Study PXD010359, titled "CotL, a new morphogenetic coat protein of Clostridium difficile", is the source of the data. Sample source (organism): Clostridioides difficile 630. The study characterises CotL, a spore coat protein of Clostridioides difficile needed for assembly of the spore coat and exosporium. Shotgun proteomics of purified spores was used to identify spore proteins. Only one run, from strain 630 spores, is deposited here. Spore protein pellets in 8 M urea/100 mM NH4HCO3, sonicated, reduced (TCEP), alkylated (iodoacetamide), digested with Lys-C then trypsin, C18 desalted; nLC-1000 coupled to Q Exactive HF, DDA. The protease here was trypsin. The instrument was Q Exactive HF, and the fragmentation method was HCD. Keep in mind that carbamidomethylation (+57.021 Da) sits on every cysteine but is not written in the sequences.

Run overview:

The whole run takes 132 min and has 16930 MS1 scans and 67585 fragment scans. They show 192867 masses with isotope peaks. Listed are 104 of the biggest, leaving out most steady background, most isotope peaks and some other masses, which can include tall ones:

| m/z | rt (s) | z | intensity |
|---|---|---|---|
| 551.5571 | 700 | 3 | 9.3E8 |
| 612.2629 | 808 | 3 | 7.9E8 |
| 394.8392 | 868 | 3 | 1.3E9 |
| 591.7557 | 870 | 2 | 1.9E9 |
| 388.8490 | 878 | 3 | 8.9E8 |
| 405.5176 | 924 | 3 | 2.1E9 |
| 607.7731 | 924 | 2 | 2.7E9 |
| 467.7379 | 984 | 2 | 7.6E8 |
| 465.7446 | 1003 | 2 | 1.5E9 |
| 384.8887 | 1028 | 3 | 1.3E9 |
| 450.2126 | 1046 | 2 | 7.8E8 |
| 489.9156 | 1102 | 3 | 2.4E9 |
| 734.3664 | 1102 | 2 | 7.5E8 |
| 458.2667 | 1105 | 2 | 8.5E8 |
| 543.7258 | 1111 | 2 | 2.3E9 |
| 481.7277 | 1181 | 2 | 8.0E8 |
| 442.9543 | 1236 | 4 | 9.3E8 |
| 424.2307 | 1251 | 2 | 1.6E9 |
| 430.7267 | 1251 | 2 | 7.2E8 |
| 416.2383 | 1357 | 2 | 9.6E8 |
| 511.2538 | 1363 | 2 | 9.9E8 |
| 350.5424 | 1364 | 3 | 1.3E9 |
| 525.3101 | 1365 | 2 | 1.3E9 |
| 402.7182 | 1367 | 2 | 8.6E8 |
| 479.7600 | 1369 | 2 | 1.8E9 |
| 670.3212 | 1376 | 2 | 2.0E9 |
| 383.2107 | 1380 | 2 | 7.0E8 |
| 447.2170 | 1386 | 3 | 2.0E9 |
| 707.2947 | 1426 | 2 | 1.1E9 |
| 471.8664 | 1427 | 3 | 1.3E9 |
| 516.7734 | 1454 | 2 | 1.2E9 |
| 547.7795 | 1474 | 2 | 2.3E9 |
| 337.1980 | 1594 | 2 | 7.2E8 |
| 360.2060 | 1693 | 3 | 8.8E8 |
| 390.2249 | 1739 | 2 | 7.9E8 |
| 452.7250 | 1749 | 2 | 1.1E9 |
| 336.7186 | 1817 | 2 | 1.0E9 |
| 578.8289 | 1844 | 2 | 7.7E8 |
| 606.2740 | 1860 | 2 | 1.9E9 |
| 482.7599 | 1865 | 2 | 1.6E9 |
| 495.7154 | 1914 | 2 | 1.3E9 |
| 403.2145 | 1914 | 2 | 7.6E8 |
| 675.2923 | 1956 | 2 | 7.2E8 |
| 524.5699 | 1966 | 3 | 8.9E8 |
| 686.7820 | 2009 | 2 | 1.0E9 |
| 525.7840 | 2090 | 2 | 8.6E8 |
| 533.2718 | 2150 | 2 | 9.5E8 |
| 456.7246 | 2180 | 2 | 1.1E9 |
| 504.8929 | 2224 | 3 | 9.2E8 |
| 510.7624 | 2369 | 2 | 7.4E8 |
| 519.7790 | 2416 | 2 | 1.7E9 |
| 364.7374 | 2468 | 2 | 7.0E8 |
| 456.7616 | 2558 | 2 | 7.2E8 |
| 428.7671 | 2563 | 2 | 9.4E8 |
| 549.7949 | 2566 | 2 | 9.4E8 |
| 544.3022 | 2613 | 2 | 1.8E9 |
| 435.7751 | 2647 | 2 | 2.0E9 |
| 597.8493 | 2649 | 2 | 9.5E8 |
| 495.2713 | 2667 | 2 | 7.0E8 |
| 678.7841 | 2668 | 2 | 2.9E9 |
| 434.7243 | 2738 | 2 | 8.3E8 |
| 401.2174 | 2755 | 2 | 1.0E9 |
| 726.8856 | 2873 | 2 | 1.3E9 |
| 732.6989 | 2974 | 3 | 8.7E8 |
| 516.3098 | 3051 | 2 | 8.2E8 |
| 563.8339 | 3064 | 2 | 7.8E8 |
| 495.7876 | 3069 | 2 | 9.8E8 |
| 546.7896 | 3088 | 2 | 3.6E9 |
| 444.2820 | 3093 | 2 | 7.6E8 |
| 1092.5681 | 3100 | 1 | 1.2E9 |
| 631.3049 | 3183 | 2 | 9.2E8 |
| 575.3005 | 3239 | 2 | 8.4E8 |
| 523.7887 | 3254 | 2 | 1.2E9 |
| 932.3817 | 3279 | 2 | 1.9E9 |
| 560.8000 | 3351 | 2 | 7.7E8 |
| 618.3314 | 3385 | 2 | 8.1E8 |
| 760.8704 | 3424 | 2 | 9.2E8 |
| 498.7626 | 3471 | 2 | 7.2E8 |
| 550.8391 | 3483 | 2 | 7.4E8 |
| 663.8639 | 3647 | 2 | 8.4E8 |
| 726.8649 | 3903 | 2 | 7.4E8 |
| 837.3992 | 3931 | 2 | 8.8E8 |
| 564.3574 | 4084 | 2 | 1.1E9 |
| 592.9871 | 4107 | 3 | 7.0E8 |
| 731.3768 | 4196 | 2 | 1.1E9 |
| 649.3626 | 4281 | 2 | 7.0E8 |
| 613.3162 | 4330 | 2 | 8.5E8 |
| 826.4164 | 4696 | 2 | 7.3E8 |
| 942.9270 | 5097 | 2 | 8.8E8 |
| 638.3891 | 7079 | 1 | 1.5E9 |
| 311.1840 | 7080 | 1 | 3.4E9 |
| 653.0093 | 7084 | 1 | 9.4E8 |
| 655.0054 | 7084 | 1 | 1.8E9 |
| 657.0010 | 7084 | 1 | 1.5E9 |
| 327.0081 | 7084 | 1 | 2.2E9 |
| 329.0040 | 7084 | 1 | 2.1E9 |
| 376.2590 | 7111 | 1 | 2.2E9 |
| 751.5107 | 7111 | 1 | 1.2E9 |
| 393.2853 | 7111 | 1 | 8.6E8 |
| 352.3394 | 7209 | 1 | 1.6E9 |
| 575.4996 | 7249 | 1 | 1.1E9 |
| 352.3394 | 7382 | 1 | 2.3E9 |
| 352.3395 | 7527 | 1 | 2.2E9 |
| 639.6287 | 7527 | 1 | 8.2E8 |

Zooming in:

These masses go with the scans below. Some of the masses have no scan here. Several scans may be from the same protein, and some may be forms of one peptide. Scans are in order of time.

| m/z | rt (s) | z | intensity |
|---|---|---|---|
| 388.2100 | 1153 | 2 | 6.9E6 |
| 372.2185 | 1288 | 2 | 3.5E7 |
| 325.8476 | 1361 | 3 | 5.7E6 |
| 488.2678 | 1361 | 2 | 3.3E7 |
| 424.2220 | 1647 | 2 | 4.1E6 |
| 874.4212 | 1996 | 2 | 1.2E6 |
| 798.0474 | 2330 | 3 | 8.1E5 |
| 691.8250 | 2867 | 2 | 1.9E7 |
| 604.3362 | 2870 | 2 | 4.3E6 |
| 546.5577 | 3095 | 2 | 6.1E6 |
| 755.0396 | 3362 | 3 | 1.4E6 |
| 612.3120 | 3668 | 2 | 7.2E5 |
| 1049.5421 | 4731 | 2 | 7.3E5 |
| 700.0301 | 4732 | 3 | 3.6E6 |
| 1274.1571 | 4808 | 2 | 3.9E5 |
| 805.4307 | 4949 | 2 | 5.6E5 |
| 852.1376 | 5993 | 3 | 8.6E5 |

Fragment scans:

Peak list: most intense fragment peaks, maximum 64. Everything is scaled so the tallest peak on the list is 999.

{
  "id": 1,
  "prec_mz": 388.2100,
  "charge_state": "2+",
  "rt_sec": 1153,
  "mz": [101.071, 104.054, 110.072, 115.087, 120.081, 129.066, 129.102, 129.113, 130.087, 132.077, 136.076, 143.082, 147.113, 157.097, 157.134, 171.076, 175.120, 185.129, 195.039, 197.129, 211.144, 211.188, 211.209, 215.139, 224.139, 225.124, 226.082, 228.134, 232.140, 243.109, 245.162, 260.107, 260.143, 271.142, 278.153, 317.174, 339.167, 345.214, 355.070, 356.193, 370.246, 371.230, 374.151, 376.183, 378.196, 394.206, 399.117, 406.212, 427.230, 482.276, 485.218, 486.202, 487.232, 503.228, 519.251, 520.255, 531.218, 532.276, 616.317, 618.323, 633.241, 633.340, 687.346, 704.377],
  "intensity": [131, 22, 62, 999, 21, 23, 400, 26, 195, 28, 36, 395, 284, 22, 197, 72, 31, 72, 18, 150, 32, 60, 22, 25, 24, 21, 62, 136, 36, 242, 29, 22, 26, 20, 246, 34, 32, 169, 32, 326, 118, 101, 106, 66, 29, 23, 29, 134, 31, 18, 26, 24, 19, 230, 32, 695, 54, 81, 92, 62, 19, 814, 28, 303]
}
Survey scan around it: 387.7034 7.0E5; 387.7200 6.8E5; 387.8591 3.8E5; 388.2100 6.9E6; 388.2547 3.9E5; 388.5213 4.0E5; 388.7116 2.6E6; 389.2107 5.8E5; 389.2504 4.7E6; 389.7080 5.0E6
Matched peaks: immonium Q (101.071), immonium M (104.054), a(2) (115.087), y(1)-H2O (129.102), y(1)-NH3 (130.087), b(2) (143.082), y(1) (147.113), internal-AL-CO (157.134), internal-AL (185.129), internal-LN (228.134), internal-NQ (243.109), internal-QM (260.107), y(2)-H2O (260.143), y(2) (278.153), y(5)^2+ (317.174), internal-LNQ (356.193), internal-NQM (374.151), y(3) (406.212), internal-ALNQ (427.230), internal-LNQM (487.232), y(4)-NH3 (503.228), y(4) (520.255), y(5)-NH3 (616.317), y(5) (633.340), y(6)-NH3 (687.346), y(6) (704.377)
Leading candidate: AALNQMK (very strong, 99%)

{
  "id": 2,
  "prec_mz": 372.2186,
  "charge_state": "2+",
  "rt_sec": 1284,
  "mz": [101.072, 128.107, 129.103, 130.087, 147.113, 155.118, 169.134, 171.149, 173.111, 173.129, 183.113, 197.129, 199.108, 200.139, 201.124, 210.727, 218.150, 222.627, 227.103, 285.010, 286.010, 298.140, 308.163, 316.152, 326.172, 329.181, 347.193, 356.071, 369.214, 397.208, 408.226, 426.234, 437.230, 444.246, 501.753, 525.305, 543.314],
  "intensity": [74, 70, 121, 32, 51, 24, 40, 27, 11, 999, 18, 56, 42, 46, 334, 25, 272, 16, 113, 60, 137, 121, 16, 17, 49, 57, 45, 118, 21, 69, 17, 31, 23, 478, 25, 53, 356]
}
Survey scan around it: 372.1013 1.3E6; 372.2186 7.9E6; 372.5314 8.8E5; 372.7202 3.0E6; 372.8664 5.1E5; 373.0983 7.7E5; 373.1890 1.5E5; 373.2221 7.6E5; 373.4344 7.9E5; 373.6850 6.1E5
Matched peaks: y(1)-H2O (129.103), y(1)-NH3 (130.087), y(1) (147.113), internal-VP-CO (169.134), a(2) (173.129), b(2)-H2O (183.113), internal-VP (197.129), internal-PE-CO (199.108), y(2)-H2O (200.139), b(2) (201.124), y(2) (218.150), y(4)^2+ (222.627), internal-PE (227.103), internal-PEA (298.140), internal-VPE-H2O (308.163), internal-VPE (326.172), y(3)-H2O (329.181), y(3) (347.193), internal-VPEA (397.208), y(4)-H2O (426.234), y(4) (444.246), y(5)-H2O (525.305), y(5) (543.314)
Leading candidate: TVVPEAK (very strong, 99%)

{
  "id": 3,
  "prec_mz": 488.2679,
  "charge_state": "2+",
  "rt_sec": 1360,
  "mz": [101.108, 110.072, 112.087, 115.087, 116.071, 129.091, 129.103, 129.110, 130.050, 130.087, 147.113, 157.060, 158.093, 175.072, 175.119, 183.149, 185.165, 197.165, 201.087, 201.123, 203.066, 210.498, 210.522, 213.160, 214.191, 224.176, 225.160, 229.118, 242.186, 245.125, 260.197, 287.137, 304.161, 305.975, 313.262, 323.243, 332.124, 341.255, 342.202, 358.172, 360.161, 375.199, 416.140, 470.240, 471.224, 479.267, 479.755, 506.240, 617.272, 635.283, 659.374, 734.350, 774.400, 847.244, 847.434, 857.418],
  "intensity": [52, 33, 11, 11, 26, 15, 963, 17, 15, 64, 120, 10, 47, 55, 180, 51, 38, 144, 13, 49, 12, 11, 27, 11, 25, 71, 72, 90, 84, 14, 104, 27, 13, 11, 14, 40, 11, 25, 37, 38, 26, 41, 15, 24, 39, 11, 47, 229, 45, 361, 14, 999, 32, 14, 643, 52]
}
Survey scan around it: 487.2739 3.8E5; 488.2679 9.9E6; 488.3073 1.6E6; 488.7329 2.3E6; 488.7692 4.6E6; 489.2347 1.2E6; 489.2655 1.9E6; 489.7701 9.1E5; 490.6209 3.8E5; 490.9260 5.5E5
Matched peaks: a(1) (101.108), immonium R-NH3 (112.087), y(1)-NH3 (158.093), y(1) (175.119), internal-LV-CO (185.165), internal-AE (201.087), internal-VE-CO (201.123), internal-LV (213.160), a(2) (214.191), b(2)-H2O (224.176), b(2)-NH3 (225.160), internal-VE (229.118), b(2) (242.186), y(2)-NH3 (287.137), y(2) (304.161), a(3) (313.262), b(3)-H2O (323.243), b(3) (341.255), internal-LVE (342.202), y(3)-NH3 (358.172), internal-VEM (360.161), y(3) (375.199), precursor-H2O^2+ (479.267), precursor-NH3^2+ (479.755), y(4) (506.240), y(5)-H2O (617.272), y(5) (635.283), y(6) (734.350), y(7) (847.434)
Leading candidate: KLVEMAER (very strong, 99%)

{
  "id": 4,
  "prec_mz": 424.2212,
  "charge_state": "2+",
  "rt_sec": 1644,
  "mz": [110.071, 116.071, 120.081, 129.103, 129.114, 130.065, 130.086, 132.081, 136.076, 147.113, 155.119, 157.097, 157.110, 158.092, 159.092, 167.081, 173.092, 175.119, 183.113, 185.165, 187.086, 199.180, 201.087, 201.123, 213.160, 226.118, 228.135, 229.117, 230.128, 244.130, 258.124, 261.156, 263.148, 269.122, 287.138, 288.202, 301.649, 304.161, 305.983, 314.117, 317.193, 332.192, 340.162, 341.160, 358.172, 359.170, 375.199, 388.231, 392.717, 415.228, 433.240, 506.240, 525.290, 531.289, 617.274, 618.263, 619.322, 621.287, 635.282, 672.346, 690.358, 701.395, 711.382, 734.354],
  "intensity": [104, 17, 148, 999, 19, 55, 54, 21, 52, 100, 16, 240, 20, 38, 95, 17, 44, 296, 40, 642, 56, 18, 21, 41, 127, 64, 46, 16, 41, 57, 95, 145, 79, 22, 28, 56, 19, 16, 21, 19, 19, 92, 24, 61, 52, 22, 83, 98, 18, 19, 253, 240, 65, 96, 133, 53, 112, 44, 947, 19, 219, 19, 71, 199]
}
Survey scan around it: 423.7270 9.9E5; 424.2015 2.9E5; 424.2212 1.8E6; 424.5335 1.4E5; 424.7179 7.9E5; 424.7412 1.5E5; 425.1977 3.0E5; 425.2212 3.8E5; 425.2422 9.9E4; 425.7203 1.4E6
Compared with scan 3, this peptide measures about 128.09 Da lighter. Recurring here: scan 3's y(1), y(2), y(3), y(4), y(5) and y(6). Moved by the same mass: scan 3's b(3) to 213.160 (b(2) here).
Matched peaks: immonium R (129.114), y(1)-H2O (157.110), y(1)-NH3 (158.092), internal-AE-CO (173.092), y(1) (175.119), a(2) (185.165), internal-AE (201.087), internal-VE-CO (201.123), b(2) (213.160), internal-VE (229.117), y(2)-NH3 (287.138), y(2) (304.161), y(3)-NH3 (358.172), y(6)-NH3^2+ (359.170), y(3) (375.199), y(4) (506.240), y(5)-H2O (617.274), y(5) (635.282), y(6) (734.354)
Leading candidate: LVEMAER (very strong, 99%)

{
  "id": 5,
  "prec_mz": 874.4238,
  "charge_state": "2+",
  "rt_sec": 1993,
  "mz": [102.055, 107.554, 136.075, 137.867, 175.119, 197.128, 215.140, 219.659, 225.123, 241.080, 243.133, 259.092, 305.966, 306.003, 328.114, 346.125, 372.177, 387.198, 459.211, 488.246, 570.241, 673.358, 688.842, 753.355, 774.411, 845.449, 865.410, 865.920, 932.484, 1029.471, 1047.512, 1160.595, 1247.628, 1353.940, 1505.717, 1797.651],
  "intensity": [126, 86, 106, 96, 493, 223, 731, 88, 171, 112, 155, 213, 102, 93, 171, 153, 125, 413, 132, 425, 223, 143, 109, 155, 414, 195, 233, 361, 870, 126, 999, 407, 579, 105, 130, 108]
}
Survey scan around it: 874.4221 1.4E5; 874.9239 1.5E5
Matched peaks: a(1) (102.055), y(1) (175.119), a(2) (215.140), b(2)-H2O (225.123), internal-EE-H2O (241.080), b(2) (243.133), internal-EE (259.092), internal-EES-H2O (328.114), internal-EES (346.125), b(3) (372.177), y(3) (387.198), internal-IEES (459.211), y(4) (488.246), b(5)-H2O (570.241), y(6) (673.358), y(13)^2+ (688.842), y(14)^2+ (753.355), y(7) (774.411), y(8) (845.449), precursor-H2O^2+ (865.410), precursor-NH3^2+ (865.920), y(9) (932.484), y(10) (1047.512), y(11) (1160.595), y(12) (1247.628), y(14) (1505.717)
Leading candidate: EIEESIDSATGKTPDR (very strong, 99%)

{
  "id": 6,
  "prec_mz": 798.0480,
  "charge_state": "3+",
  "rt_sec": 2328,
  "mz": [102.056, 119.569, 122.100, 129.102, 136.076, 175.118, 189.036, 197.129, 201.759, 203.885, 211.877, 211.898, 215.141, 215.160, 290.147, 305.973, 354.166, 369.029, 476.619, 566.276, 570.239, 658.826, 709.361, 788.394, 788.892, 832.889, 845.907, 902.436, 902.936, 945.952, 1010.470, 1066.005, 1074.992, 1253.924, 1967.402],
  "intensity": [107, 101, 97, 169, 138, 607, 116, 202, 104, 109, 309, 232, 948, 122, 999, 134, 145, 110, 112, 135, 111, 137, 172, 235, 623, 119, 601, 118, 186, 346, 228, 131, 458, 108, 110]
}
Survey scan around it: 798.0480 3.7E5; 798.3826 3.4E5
Matched peaks: a(1) (102.056), y(1) (175.118), a(2) (215.141), y(2) (290.147), b(3)-H2O (354.166), y(10)^2+ (566.276), b(5)-H2O (570.239), y(12)^2+ (658.826), y(13)^2+ (709.361), y(15)^2+ (788.394), y(15)^2+ iso1 (788.892), y(16)^2+ (845.907), y(17)^2+ (902.436), y(17)^2+ iso1 (902.936), y(18)^2+ (945.952), y(19)^2+ (1010.470), y(20)-H2O^2+ (1066.005), y(20)^2+ (1074.992)
Leading candidate: EIEESIDSATGKTPDRISGDDR with an M+1 precursor (very strong, 99%)

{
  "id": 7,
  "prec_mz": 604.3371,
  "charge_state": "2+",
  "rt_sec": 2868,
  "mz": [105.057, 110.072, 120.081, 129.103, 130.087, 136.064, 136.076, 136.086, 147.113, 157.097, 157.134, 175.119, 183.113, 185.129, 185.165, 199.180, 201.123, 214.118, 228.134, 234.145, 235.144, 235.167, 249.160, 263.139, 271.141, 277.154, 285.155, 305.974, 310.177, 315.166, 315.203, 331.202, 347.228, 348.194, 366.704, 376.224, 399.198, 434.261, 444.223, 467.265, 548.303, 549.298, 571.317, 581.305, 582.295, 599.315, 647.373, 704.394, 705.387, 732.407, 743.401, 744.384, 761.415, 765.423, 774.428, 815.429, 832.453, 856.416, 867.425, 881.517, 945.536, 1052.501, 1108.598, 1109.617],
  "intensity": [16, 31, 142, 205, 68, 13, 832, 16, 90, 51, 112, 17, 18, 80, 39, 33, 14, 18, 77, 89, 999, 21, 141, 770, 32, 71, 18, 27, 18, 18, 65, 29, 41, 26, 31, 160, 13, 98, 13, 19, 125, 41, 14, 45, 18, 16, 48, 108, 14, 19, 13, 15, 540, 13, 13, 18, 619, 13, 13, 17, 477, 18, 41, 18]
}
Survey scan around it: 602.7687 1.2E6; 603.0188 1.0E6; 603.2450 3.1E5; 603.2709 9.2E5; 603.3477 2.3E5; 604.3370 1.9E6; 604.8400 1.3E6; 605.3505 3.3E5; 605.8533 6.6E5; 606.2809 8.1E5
Matched peaks: y(1)-H2O (129.103), y(1)-NH3 (130.087), immonium Y (136.076), y(1) (147.113), internal-GV (157.097), internal-LA-CO (157.134), internal-SI-H2O (183.113), internal-LA (185.129), internal-SI (201.123), internal-VN (214.118), y(2) (234.145), a(2) (235.144), internal-YL-CO (249.160), b(2) (263.139), internal-GVN (271.141), internal-YL (277.154), internal-AGGV (285.155), internal-NSI (315.166), y(3) (347.228), internal-YLA (348.194), b(3) (376.224), y(4) (434.261), y(5) (548.303), y(6) (647.373), y(7) (704.394), y(8)-H2O (743.401), y(8)-NH3 (744.384), y(8) (761.415), y(9)-NH3 (815.429), y(9) (832.453), y(10) (945.536), y(11) (1108.598)
Leading candidate: VYLAGGVNSISK (very strong, 99%)

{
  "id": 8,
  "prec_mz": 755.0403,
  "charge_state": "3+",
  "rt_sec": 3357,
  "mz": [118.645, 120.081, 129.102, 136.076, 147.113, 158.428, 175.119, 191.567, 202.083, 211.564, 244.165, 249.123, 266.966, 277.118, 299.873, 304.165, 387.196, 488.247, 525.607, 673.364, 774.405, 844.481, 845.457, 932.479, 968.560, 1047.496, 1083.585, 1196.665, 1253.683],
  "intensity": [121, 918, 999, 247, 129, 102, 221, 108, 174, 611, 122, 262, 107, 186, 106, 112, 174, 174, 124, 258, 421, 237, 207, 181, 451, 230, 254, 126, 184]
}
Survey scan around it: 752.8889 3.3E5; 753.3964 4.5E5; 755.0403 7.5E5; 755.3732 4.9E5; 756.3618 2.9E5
Against scan 5, the neutral mass is about 515.27 Da heavier. Recurring here: scan 5's y(1), y(3), y(4), y(6), y(7), y(8), y(9) and y(10).
Matched peaks: y(1) (175.119), b(2) (202.083), y(3) (387.196), y(4) (488.247), y(6) (673.364), y(7) (774.405), y(8) (845.457), y(9) (932.479), y(10) (1047.496)
Leading candidate: NSVSKEIEESIDSATGKTPDR (strong, 90%)

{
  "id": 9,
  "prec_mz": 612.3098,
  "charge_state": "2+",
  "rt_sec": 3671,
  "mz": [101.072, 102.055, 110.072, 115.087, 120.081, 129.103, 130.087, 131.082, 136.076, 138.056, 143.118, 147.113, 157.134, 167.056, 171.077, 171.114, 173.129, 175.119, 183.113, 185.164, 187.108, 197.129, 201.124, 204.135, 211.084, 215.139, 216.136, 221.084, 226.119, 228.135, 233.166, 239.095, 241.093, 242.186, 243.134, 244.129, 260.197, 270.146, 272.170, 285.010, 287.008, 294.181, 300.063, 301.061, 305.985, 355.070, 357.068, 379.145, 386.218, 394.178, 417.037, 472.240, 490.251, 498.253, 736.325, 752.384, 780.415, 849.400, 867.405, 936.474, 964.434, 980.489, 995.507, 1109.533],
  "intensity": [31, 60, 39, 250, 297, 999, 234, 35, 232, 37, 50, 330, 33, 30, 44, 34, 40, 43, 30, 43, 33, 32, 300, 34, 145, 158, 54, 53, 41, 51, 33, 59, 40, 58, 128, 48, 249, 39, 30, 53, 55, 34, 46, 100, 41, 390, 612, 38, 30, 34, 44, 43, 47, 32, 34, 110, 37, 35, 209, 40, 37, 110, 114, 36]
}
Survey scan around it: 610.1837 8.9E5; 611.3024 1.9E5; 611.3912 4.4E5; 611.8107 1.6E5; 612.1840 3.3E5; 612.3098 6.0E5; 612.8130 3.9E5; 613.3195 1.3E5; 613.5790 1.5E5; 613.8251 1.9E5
Matched peaks: y(1)-H2O (129.103), y(1)-NH3 (130.087), immonium Y (136.076), y(1) (147.113), a(2) (201.124), y(2)-H2O (242.186), y(2) (260.197), b(4) (472.240), y(4) (490.251), y(8)^2+ (498.253), y(6) (752.384), b(7) (849.400), y(7) (867.405), b(8) (964.434), y(8) (995.507)
Leading candidate: DLKDYVDDLK (very strong, 99%)

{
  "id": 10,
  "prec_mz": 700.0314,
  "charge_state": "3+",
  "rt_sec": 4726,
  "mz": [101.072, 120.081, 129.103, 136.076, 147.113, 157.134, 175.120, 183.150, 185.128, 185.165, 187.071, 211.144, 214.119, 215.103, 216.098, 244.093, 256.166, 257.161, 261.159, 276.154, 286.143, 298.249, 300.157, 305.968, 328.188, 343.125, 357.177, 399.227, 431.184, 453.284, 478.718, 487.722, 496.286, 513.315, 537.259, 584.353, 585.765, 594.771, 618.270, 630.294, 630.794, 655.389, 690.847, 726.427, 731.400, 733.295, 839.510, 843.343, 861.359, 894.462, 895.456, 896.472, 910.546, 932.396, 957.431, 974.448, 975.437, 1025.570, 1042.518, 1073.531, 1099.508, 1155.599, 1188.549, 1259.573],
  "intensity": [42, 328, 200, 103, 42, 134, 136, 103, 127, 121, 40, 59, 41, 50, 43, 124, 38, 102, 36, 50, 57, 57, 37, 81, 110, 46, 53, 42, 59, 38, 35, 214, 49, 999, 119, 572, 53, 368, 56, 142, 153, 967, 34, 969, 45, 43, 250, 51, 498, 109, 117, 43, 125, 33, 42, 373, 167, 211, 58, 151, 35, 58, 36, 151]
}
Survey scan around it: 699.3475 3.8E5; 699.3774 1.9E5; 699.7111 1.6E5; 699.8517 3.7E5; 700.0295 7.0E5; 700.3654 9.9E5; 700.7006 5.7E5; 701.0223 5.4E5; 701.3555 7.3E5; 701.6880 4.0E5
Matched peaks: immonium Q (101.072), internal-AL-CO (157.134), y(1) (175.120), internal-PI-CO (183.150), internal-AL (185.128), internal-DA (187.071), internal-PI (211.144), internal-AAA (214.119), internal-VD (215.103), internal-DQ-CO (216.098), internal-DQ (244.093), internal-ALA (256.166), y(5)^2+ (257.161), internal-DAL (300.157), internal-LVD (328.188), b(4)-H2O (343.125), internal-DQL (357.177), internal-LVDA (399.227), b(8)^2+ (431.184), b(9)-H2O^2+ (478.718), b(9)^2+ (487.722), y(5)-NH3 (496.286), y(5) (513.315), b(10)^2+ (537.259), y(6) (584.353), b(11)-H2O^2+ (585.765), b(11)^2+ (594.771), b(6) (618.270), b(12)^2+ (630.294), b(12)^2+ iso1 (630.794), y(7) (655.389), y(8) (726.427), b(7) (733.295), y(9) (839.510), b(8)-H2O (843.343), b(8) (861.359), y(10) (910.546), b(9)-NH3 (957.431), b(9) (974.448), y(11) (1025.570), b(10) (1073.531), b(11) (1188.549), b(12) (1259.573)
Leading candidate: DGSTKEDQLVDALAAAPIAGR (very strong, 99%)

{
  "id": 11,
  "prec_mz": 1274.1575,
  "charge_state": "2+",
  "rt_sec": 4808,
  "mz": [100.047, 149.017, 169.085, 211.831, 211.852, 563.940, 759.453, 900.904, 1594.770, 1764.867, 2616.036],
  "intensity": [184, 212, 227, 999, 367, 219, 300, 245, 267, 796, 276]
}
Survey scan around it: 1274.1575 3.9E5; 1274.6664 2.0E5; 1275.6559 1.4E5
Matched peaks: y(7) (759.453), y(14) (1594.770), y(16) (1764.867)
Leading candidate: LEIANEIGLSNYENIDKGNLTAR (weak, 60%)

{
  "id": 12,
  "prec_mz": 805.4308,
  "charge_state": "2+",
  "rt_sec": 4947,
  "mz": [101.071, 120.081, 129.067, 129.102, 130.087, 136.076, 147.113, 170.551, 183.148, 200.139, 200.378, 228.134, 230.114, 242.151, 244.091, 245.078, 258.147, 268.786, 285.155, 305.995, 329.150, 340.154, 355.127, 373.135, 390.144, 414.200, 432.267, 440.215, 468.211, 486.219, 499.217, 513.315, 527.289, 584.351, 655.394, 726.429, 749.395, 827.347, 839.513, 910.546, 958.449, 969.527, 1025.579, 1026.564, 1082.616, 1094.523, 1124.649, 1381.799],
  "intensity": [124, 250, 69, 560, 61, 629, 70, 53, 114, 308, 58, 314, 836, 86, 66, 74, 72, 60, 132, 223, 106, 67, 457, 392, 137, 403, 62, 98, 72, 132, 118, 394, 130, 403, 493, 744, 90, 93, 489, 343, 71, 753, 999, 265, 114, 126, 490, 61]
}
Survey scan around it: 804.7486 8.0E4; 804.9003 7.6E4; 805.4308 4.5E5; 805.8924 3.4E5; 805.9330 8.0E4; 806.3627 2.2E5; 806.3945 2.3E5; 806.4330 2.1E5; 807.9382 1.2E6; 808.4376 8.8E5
Compared with scan 10, the neutral mass is about 488.23 Da lighter. The peaks in common include scan 10's y(5), y(6), y(7), y(8), y(9), y(10) and y(11). Moved by the same mass: that scan's b(8) to 373.135 (b(3) here), b(9) to 486.219 (b(4) here).
Matched peaks: immonium Q (101.071), internal-AG (129.067), internal-QL (242.151), b(2) (245.078), b(3)-H2O (355.127), b(3) (373.135), b(4)-H2O (468.211), b(4) (486.219), y(5) (513.315), y(6) (584.351), y(7) (655.394), y(8) (726.429), y(9) (839.513), y(10) (910.546), y(11) (1025.579), y(12) (1124.649)
Leading candidate: EDQLVDALAAAPIAGR (very strong, 99%)

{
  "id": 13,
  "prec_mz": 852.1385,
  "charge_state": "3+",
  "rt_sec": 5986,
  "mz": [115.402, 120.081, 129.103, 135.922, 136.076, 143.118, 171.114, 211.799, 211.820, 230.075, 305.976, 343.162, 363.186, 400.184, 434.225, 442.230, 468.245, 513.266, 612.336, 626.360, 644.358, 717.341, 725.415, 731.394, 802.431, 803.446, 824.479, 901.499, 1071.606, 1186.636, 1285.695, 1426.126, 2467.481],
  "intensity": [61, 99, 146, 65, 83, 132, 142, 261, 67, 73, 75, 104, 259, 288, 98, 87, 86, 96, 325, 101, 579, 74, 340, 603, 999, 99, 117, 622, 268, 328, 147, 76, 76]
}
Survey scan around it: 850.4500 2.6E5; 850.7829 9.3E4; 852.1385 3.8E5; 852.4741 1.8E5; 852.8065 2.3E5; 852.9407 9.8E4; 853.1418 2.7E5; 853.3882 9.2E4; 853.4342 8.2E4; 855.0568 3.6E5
Matched peaks: y(1)-H2O (129.103), a(2) (143.118), b(2) (171.114), internal-ND (230.075), internal-NDI (343.162), y(3) (363.186), b(4) (400.184), y(4) (434.225), internal-VNDI (442.230), b(5) (513.266), b(6) (612.336), y(6)-H2O (626.360), y(6) (644.358), b(7) (725.415), y(7) (731.394), y(8) (802.431), b(8) (824.479), y(9) (901.499), y(11) (1071.606), y(12) (1186.636), y(13) (1285.695)
Leading candidate: AVNDIVLVGSTSIVDGLVASPLASEK (very strong, 99%)

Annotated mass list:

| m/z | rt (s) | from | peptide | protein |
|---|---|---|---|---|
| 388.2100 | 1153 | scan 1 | AALNQMK | sspB |
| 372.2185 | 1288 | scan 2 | TVVPEAK | sspB |
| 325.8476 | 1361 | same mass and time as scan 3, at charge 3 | KLVEMAER | sspB |
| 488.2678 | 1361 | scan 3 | KLVEMAER | sspB |
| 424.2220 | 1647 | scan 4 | LVEMAER | sspB |
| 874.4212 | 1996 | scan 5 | EIEESIDSATGKTPDR | slpA |
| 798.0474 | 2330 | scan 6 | EIEESIDSATGKTPDRISGDDR with an M+1 precursor | slpA |
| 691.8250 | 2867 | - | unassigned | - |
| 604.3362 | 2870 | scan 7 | VYLAGGVNSISK | slpA |
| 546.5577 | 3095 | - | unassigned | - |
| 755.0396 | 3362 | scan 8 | NSVSKEIEESIDSATGKTPDR | slpA |
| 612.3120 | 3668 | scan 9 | DLKDYVDDLK | slpA |
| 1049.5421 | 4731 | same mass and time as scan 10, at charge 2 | DGSTKEDQLVDALAAAPIAGR | slpA |
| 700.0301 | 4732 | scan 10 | DGSTKEDQLVDALAAAPIAGR | slpA |
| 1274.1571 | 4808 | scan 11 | LEIANEIGLSNYENIDKGNLTAR (uncertain) | sspB, if the peptide is right |
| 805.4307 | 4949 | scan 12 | EDQLVDALAAAPIAGR | slpA |
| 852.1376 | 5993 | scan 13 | AVNDIVLVGSTSIVDGLVASPLASEK | slpA |

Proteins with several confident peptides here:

- Scans 1, 2, 3 and 4: 4 peptides of Small, acid-soluble spore protein beta (sspB, Q17ZZ3). These scans cover residues 7-20 and 55-62 of its 67 residues. Scan 11 may belong here too.
- Scans 5, 6, 7, 8, 9, 10, 12 and 13: 8 peptides of Precursor of the S-layer proteins (slpA, Q183M8). These scans cover residues 368-377, 418-443, 481-492, 590-616 and 643-663 of its 719 residues.